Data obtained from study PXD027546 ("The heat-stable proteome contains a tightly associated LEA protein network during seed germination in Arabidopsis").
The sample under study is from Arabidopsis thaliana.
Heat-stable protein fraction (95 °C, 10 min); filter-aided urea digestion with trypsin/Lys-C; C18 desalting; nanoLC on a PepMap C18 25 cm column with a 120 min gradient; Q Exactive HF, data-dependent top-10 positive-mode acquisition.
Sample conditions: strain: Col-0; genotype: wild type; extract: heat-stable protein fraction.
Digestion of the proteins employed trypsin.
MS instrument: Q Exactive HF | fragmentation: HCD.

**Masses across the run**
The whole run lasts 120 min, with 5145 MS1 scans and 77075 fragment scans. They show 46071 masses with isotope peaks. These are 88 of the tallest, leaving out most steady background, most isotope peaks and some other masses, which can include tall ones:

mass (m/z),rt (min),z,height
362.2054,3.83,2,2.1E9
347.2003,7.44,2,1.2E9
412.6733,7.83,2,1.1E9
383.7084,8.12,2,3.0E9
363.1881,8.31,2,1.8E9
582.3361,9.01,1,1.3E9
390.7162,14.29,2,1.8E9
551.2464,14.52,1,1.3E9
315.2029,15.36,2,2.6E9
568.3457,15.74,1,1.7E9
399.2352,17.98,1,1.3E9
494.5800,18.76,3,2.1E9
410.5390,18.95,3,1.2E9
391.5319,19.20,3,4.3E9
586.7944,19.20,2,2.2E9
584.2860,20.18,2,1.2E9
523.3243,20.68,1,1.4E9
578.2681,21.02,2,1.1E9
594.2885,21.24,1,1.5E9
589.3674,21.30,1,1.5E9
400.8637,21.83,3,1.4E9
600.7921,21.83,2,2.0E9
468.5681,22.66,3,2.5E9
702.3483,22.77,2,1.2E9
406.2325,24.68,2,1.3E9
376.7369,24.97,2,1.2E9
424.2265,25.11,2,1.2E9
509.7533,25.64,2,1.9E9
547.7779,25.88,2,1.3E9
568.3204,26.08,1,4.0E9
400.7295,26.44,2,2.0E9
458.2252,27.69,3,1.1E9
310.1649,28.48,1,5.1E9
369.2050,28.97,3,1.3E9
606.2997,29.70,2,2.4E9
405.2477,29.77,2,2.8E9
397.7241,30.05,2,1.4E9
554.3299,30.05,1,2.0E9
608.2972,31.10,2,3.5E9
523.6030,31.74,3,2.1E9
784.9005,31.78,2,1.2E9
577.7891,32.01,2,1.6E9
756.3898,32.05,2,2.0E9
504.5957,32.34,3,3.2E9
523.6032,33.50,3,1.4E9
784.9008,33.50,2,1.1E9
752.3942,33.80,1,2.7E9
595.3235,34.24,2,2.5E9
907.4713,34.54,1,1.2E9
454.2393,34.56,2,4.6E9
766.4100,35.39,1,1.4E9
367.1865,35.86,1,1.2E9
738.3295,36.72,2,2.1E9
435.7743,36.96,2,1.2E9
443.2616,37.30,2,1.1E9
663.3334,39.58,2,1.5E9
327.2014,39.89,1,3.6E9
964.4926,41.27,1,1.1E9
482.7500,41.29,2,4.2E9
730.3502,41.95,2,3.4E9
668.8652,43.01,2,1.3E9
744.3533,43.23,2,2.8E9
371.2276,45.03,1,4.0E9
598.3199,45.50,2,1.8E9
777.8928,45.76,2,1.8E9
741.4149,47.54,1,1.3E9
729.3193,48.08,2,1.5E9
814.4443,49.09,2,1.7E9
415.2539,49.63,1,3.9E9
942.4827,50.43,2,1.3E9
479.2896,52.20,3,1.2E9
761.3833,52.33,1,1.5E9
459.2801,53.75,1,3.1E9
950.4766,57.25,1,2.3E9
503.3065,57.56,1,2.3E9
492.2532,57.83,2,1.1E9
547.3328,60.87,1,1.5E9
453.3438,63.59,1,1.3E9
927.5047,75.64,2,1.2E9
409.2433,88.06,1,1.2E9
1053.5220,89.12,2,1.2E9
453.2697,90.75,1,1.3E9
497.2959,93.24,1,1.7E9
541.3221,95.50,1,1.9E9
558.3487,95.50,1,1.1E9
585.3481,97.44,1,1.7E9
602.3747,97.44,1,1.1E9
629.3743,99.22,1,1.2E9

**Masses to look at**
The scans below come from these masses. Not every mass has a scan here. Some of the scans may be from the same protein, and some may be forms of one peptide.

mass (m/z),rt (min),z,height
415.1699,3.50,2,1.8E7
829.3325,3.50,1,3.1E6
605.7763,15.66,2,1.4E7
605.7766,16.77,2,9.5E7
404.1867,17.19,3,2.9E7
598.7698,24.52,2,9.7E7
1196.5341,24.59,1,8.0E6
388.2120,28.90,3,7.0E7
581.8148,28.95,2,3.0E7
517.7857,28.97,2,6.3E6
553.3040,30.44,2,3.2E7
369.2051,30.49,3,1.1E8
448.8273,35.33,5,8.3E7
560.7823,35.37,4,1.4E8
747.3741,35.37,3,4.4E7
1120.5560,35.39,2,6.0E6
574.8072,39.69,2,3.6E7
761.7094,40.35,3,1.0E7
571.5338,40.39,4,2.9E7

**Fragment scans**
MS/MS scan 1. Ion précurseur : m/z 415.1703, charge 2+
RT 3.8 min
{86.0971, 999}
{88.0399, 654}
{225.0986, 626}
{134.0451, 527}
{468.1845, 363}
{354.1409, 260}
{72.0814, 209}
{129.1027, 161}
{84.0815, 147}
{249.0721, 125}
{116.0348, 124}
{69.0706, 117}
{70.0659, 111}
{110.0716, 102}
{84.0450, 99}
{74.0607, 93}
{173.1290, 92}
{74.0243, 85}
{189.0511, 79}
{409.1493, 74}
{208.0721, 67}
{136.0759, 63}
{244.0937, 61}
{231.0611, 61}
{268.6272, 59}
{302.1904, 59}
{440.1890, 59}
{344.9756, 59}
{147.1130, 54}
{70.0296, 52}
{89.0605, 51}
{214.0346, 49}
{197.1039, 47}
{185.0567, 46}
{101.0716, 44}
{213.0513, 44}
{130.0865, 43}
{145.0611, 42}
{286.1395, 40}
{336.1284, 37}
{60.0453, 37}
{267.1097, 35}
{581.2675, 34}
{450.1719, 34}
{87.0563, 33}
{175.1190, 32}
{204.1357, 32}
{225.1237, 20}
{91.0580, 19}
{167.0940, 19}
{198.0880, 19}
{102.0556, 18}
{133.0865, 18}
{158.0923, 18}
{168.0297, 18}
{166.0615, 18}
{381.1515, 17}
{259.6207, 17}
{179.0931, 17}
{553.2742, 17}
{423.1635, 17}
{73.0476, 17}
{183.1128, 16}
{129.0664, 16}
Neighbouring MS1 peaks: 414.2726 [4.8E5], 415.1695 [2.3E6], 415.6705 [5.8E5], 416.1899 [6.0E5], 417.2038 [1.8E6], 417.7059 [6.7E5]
Match: SHENIDD
Est. probability: 0.95
Source protein: 12S seed storage protein CRC (CRC, Q96318)
Interpreted peaks:
60.0453: a1
84.0450: imm. E-H2O
86.0971: imm. L/I
87.0563: imm. N
88.0399: imm. D
102.0556: imm. E
110.0716: imm. H
116.0348: y1-H2O
134.0451: y1
197.1039: a2
225.0986: b2
231.0611: y2-H2O
244.0937: internal EN
249.0721: y2
267.1097: internal HE
336.1284: b3-H2O
354.1409: b3
381.1515: internal HEN
440.1890: a4
450.1719: b4-H2O
468.1845: b4
553.2742: a5
581.2675: b5

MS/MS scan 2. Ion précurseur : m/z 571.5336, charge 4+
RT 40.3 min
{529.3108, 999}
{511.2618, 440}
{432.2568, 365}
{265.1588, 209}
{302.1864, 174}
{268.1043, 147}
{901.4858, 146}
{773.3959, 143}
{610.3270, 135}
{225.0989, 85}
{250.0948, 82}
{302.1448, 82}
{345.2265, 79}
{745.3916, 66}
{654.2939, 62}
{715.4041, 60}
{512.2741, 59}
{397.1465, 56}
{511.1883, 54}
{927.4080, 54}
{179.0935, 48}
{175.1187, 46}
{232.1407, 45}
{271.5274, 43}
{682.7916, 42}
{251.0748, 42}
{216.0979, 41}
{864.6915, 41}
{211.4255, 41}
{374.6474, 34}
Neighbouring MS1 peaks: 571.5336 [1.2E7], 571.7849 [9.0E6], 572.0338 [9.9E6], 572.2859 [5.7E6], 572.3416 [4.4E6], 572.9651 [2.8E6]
Match: (carb)-SHENIDDPARADVYKPSLGR
Est. probability: 0.90
Source protein: 12S seed storage protein CRC (CRC, Q96318)
Interpreted peaks:
175.1187: y1
232.1407: y2
250.0948: b2-H2O
265.1588: y5++
268.1043: b2
345.2265: y3
397.1465: b3
432.2568: y4
511.1883: b4
511.2618: internal PARAD
529.3108: y5
610.3270: internal PARADV
682.7916: b12++
715.4041: y13++

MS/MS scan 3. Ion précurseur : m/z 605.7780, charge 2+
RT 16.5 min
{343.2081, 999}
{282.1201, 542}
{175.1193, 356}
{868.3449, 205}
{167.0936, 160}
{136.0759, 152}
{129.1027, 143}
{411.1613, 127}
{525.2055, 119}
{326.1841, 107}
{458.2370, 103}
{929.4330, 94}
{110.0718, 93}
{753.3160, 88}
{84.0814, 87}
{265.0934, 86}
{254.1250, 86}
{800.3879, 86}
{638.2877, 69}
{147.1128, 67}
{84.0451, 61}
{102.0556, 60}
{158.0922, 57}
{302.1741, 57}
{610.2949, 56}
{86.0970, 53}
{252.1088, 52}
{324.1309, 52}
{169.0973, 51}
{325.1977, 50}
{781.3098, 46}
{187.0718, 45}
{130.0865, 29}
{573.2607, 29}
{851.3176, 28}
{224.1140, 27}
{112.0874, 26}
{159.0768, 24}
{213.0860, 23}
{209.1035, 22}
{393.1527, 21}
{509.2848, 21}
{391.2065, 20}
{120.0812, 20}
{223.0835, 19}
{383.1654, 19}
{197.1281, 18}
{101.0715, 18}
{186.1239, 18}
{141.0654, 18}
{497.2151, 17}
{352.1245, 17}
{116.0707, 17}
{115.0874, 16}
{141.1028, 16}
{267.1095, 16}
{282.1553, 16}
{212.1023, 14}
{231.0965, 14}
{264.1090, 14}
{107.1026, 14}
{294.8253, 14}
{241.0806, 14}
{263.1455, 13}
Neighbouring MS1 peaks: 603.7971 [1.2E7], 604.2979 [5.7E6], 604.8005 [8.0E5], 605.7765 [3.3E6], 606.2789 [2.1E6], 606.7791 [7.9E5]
Match: (cam)-SHENIDDPAR
Est. probability: 0.50
Close rivals: SH(cam)ENIDDPAR (0.25)
Localization is not certain.
Source protein: 12S seed storage protein CRC (CRC, Q96318), if the peptide is right
Interpreted peaks under the best match:
84.0451: imm. E-H2O
86.0970: imm. L/I
102.0556: imm. E
110.0718: imm. H
112.0874: imm. R-NH3
141.1028: internal PA-CO
158.0922: y1-NH3
169.0973: internal PA
175.1193: y1
213.0860: internal DP
254.1250: a2
264.1090: b2-H2O
267.1095: internal HE
282.1201: b2
325.1977: y3-H2O
326.1841: y3-NH3
343.2081: y3
383.1654: a3
393.1527: b3-H2O
411.1613: b3
458.2370: y4
525.2055: b4
573.2607: y5
610.2949: a5
638.2877: b5
753.3160: b6
800.3879: y7
851.3176: b7-NH3
868.3449: b7
929.4330: y8

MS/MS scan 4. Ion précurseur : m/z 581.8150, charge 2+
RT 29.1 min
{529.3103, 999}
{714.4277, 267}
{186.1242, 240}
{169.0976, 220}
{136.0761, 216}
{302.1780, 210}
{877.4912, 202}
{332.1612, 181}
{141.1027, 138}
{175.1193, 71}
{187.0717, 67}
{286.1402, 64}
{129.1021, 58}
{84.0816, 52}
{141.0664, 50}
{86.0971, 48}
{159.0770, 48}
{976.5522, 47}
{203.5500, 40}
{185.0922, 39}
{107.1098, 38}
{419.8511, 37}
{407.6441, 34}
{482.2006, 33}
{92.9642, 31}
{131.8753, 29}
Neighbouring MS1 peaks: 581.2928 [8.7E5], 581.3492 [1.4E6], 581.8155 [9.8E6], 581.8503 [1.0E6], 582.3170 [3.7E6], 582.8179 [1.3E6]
Match: ADVYK(cam)PSLGR
Est. probability: 0.90
Source protein: 12S seed storage protein CRC (CRC, Q96318)
Interpreted peaks:
86.0971: imm. L/I
136.0761: imm. Y
159.0770: a2
175.1193: y1
185.0922: internal PS
187.0717: b2
286.1402: b3
529.3103: y5
714.4277: y6
877.4912: y7
976.5522: y8

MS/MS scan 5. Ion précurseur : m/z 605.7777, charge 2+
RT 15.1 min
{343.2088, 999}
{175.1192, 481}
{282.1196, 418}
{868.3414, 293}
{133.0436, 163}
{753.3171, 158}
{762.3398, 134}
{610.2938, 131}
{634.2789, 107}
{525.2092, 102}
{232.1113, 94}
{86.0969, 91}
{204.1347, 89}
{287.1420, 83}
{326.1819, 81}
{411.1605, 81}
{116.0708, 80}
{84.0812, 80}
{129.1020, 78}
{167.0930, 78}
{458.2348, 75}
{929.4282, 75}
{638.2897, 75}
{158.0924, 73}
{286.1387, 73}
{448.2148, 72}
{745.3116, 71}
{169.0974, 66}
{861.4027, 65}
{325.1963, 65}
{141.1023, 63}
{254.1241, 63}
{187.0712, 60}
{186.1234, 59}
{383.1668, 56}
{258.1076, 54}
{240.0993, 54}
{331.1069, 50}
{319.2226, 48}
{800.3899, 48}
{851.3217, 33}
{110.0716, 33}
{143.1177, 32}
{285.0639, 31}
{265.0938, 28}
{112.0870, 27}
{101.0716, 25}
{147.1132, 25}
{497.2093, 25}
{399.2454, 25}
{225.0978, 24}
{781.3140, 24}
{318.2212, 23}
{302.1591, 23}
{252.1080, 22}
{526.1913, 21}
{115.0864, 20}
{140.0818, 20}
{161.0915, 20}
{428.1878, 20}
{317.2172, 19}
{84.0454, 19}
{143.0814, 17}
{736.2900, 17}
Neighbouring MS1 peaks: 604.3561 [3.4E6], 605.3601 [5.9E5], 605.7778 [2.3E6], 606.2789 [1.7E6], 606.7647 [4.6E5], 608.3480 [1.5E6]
Match: (cam)-SHENIDDPAR
Est. probability: 0.40
Close rivals: SH(cam)ENIDDPAR (0.35)
Localization is not certain.
Source protein: 12S seed storage protein CRC (CRC, Q96318), if the peptide is right
Interpreted peaks under the best match:
84.0454: imm. E-H2O
86.0969: imm. L/I
110.0716: imm. H
112.0870: imm. R-NH3
141.1023: internal PA-CO
158.0924: y1-NH3
169.0974: internal PA
175.1192: y1
254.1241: a2
282.1196: b2
325.1963: y3-H2O
326.1819: y3-NH3
343.2088: y3
383.1668: a3
411.1605: b3
458.2348: y4
497.2093: a4
525.2092: b4
610.2938: a5
638.2897: b5
736.2900: b6-NH3
753.3171: b6
800.3899: y7
851.3217: b7-NH3
868.3414: b7
929.4282: y8

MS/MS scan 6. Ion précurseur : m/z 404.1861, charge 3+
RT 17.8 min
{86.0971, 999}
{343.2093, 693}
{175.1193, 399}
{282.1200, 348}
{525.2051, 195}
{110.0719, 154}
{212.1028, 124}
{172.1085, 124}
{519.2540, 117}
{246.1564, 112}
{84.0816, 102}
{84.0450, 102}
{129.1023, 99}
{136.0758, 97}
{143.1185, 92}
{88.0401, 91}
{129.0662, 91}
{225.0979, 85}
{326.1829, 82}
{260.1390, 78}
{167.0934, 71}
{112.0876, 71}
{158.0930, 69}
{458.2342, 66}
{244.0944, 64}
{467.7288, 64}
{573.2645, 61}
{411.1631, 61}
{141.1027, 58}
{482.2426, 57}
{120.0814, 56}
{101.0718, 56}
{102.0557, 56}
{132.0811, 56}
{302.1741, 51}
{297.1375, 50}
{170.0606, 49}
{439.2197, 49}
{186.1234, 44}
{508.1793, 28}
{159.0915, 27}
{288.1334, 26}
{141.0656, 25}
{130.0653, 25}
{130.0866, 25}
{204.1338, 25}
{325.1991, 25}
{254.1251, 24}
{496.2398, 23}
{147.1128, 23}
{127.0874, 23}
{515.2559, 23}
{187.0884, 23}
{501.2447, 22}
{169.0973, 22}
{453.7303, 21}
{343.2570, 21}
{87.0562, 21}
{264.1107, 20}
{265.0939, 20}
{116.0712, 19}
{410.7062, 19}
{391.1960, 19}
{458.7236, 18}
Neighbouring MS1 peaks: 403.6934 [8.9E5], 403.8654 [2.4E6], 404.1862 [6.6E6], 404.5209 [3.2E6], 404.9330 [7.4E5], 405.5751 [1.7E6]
Match: (cam)-SHENIDDPAR
Est. probability: 0.60
Close rivals: SH(cam)ENIDDPAR (0.15)
Localization is not certain.
Source protein: 12S seed storage protein CRC (CRC, Q96318), if the peptide is right
Interpreted peaks under the best match:
84.0450: imm. E-H2O
86.0971: imm. L/I
87.0562: imm. N
88.0401: imm. D
102.0557: imm. E
110.0719: imm. H
112.0876: imm. R-NH3
141.1027: internal PA-CO
158.0930: y1-NH3
169.0973: internal PA
172.1085: y3++
175.1193: y1
244.0944: internal EN
246.1564: y2
254.1251: a2
264.1107: b2-H2O
282.1200: b2
325.1991: y3-H2O
326.1829: y3-NH3
343.2093: y3
411.1631: b3
458.2342: y4
508.1793: b4-NH3
525.2051: b4
573.2645: y5

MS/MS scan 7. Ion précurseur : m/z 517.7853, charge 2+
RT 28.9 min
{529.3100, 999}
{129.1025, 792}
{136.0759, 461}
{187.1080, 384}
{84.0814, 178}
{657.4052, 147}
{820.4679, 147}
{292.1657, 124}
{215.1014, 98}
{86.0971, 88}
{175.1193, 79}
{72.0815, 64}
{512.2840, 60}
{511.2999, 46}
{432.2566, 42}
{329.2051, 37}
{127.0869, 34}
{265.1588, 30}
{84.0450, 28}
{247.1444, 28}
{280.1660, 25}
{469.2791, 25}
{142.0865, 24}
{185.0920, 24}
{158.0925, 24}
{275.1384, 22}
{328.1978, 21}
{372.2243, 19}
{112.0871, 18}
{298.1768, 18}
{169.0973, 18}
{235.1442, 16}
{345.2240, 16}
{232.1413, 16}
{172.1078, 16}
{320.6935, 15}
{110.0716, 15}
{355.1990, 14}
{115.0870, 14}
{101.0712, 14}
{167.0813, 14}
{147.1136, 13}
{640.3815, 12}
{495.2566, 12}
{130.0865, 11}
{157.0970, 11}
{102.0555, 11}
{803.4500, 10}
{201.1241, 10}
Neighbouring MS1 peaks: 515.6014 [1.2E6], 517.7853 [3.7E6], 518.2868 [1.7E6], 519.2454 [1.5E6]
Against scan 2, the neutral mass is about 1248.55 Da lighter. The peaks in common include scan 2's y1, y2, y3, y4, y5 and y5++.
Match: DVYKPSLGR
Est. probability: 0.99
Source protein: 12S seed storage protein CRC (CRC, Q96318)
Interpreted peaks:
72.0815: imm. V
84.0814: imm. K-NH3
86.0971: imm. L/I
112.0871: imm. R-NH3
136.0759: imm. Y
157.0970: internal PS-CO
158.0925: y1-NH3
167.0813: internal PS-H2O
175.1193: y1
185.0920: internal PS
187.1080: a2
201.1241: internal SL
215.1014: b2
232.1413: y2
265.1588: y5++
280.1660: internal PSL-H2O
292.1657: internal YK
298.1768: internal PSL
320.6935: y6-NH3++
328.1978: y3-NH3
329.2051: y6++
345.2240: y3
355.1990: internal PSLG
432.2566: y4
511.2999: y5-H2O
512.2840: y5-NH3
529.3100: y5
640.3815: y6-NH3
657.4052: y6
820.4679: y7

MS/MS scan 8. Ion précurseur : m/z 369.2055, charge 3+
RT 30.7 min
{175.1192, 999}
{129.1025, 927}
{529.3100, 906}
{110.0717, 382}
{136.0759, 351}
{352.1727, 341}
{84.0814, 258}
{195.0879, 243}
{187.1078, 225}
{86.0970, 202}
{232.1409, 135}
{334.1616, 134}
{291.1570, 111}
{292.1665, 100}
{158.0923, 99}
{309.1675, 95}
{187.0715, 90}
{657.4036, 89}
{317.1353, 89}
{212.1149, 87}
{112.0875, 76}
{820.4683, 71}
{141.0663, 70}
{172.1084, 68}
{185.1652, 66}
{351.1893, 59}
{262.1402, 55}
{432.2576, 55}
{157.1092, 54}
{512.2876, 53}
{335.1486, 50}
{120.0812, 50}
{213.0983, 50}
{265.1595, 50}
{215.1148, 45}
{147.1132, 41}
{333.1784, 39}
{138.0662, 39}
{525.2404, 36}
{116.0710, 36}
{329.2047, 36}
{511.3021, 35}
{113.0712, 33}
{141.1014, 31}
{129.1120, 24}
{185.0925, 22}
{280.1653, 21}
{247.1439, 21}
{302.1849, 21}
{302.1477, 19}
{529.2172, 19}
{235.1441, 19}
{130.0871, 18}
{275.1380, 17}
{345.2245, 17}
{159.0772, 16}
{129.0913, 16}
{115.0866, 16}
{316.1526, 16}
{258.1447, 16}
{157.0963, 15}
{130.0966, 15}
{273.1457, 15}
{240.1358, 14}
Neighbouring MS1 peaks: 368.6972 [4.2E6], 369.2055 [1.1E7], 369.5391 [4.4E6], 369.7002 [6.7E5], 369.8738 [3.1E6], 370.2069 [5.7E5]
Relative to scan 4, the neutral mass is about 57.02 Da lighter. The peaks in common include scan 4's b2, y1 and y5. Shifted by that mass: that scan's y6 to 657.4036, y7 to 820.4683.
Match: ADVYKPSLGR
Est. probability: 0.99
Source protein: 12S seed storage protein CRC (CRC, Q96318)
Interpreted peaks:
84.0814: imm. K-NH3
86.0970: imm. L/I
112.0875: imm. R-NH3
129.1120: imm. R
136.0759: imm. Y
157.0963: internal PS-CO
157.1092: y1-H2O
158.0923: y1-NH3
159.0772: a2
175.1192: y1
185.0925: internal PS
187.0715: b2
215.1148: y2-NH3
232.1409: y2
258.1447: a3
265.1595: y5++
292.1665: internal YK
329.2047: y6++
345.2245: y3
432.2576: y4
511.3021: y5-H2O
512.2876: y5-NH3
529.3100: y5
657.4036: y6
820.4683: y7

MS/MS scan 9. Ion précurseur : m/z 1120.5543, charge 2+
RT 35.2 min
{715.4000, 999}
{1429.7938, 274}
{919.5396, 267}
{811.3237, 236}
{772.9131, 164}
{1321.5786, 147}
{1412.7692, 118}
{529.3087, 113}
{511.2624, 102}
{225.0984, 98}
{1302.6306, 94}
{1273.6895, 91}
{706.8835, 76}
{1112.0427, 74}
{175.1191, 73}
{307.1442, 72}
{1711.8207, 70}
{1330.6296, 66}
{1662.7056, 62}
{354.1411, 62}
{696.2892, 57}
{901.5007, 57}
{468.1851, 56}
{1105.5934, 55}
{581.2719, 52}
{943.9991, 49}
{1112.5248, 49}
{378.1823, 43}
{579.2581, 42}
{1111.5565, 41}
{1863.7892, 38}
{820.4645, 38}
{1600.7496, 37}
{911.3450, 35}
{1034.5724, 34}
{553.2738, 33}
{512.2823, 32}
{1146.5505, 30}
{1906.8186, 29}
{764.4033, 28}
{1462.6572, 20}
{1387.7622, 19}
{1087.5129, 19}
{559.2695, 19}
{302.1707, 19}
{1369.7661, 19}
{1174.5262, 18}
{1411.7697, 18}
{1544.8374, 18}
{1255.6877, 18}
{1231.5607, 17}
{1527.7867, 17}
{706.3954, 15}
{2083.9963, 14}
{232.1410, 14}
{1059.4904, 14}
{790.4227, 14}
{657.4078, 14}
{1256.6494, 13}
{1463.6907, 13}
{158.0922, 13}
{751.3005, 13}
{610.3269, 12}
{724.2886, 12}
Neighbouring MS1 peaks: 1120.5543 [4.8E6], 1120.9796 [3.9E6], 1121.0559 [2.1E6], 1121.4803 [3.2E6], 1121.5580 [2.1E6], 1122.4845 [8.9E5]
Relative to scan 2, this peptide measures about 43.01 Da lighter. The peaks in common include that scan's y1, y2, y5 and y13++. Shifted by that mass: that scan's b2 to 225.0984, b3 to 354.1411, b4 to 468.1851.
Match: SHENIDDPARADVYKPSLGR
Est. probability: 0.99
Source protein: 12S seed storage protein CRC (CRC, Q96318)
Interpreted peaks:
158.0922: y1-NH3
175.1191: y1
225.0984: b2
232.1410: y2
354.1411: b3
468.1851: b4
511.2624: internal PARAD
512.2823: y5-NH3
529.3087: y5
553.2738: a5
581.2719: b5
657.4078: y6
696.2892: b6
706.3954: y13-H2O++
706.8835: y13-NH3++
715.4000: y13++
764.4033: y14-NH3++
772.9131: y14++
811.3237: b7
820.4645: y7
919.5396: y8
943.9991: y17++
1034.5724: y9
1105.5934: y10
1111.5565: prec-H2O++
1112.0427: prec-NH3++
1321.5786: b12
1411.7697: y13-H2O
1412.7692: y13-NH3
1429.7938: y13
1527.7867: y14-NH3
1544.8374: y14
1711.8207: b15

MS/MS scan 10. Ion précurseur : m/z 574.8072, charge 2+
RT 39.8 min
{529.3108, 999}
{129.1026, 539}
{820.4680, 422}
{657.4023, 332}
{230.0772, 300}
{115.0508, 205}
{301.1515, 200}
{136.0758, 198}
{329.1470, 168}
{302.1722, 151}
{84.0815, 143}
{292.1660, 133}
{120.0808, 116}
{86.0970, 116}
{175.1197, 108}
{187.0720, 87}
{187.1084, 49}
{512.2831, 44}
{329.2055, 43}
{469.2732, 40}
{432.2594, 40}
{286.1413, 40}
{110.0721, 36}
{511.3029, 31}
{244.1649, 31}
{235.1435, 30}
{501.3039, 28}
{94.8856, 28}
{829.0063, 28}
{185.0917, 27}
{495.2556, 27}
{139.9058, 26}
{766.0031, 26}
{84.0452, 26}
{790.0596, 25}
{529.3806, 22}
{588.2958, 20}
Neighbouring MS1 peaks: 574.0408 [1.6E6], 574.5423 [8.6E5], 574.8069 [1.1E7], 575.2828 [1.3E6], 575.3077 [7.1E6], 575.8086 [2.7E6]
Compared with scan 8, this peptide measures about 43.01 Da heavier. The peaks in common include that scan's y1, y4, y5, y6, y6++ and y7. Shifted by that mass: that scan's b2 to 230.0772.
Match: (carb)-ADVYKPSLGR
Est. probability: 0.90
Source protein: 12S seed storage protein CRC (CRC, Q96318)
Interpreted peaks:
84.0815: imm. K-NH3
86.0970: imm. L/I
115.0508: b1
136.0758: imm. Y
175.1197: y1
185.0917: internal PS
230.0772: b2
292.1660: internal YK
301.1515: a3
329.1470: b3
329.2055: y6++
432.2594: y4
511.3029: y5-H2O
512.2831: y5-NH3
529.3108: y5
657.4023: y6
820.4680: y7

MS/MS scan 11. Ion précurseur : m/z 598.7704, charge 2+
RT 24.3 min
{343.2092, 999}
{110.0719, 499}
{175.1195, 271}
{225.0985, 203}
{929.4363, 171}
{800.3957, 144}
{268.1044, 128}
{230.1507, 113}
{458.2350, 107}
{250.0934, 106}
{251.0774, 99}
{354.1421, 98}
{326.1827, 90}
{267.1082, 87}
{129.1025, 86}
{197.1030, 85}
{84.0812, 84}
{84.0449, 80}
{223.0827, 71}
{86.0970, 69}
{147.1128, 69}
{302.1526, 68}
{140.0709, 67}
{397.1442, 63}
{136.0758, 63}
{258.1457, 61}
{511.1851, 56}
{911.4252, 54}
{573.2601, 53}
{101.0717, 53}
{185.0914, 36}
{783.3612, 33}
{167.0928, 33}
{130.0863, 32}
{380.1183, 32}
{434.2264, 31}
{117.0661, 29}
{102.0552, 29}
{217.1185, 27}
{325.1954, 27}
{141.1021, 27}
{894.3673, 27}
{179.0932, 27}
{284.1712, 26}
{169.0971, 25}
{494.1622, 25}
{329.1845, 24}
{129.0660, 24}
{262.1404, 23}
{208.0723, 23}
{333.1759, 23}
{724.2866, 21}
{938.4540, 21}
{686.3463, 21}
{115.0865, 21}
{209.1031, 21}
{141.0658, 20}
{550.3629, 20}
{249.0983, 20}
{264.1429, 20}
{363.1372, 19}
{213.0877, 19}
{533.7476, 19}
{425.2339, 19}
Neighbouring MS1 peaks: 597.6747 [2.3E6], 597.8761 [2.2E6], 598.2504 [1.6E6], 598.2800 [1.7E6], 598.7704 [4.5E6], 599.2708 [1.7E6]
Compared with scan 2, this peptide measures about 1086.58 Da lighter. The peaks in common include scan 2's b2, b3, b4 and y1.
Match: (carb)-SHENIDDPAR
Est. probability: 0.90
Source protein: 12S seed storage protein CRC (CRC, Q96318)
Interpreted peaks:
84.0449: imm. E-H2O
86.0970: imm. L/I
102.0552: imm. E
110.0719: imm. H
141.1021: internal PA-CO
169.0971: internal PA
175.1195: y1
185.0914: internal DP-CO
213.0877: internal DP
249.0983: internal HE-H2O
250.0934: b2-H2O
267.1082: internal HE
268.1044: b2
325.1954: y3-H2O
326.1827: y3-NH3
343.2092: y3
397.1442: b3
458.2350: y4
494.1622: b4-NH3
511.1851: b4
533.7476: y9++
573.2601: y5
686.3463: y6
783.3612: y7-NH3
800.3957: y7
911.4252: y8-H2O
929.4363: y8

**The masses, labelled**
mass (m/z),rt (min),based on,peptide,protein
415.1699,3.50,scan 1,SHENIDD,CRC
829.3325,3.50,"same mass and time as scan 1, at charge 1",SHENIDD,CRC
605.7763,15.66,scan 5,(cam)-SHENIDDPAR (only a guess),"CRC, if the peptide is right"
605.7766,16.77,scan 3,(cam)-SHENIDDPAR (only a guess),"CRC, if the peptide is right"
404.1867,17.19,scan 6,(cam)-SHENIDDPAR (uncertain),"CRC, if the peptide is right"
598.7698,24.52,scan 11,(carb)-SHENIDDPAR,CRC
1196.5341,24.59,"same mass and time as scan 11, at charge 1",(carb)-SHENIDDPAR,CRC
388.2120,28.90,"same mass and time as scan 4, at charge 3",ADVYK(cam)PSLGR,CRC
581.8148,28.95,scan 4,ADVYK(cam)PSLGR,CRC
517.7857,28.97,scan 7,DVYKPSLGR,CRC
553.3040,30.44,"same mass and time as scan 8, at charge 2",ADVYKPSLGR,CRC
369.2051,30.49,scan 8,ADVYKPSLGR,CRC
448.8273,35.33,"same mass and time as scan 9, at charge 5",SHENIDDPARADVYKPSLGR,CRC
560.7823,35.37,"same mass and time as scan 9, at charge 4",SHENIDDPARADVYKPSLGR,CRC
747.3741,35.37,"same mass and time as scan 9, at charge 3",SHENIDDPARADVYKPSLGR,CRC
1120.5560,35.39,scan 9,SHENIDDPARADVYKPSLGR,CRC
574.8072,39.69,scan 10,(carb)-ADVYKPSLGR,CRC
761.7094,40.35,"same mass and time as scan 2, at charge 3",(carb)-SHENIDDPARADVYKPSLGR,CRC
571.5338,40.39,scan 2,(carb)-SHENIDDPARADVYKPSLGR,CRC

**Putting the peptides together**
- Scans 1, 2, 4, 7, 8, 9, 10 and 11: 5 peptides of 12S seed storage protein CRC (CRC, Q96318). These scans cover residues 344-363 of its 524 residues. Scans 3, 5 and 6 may belong here too.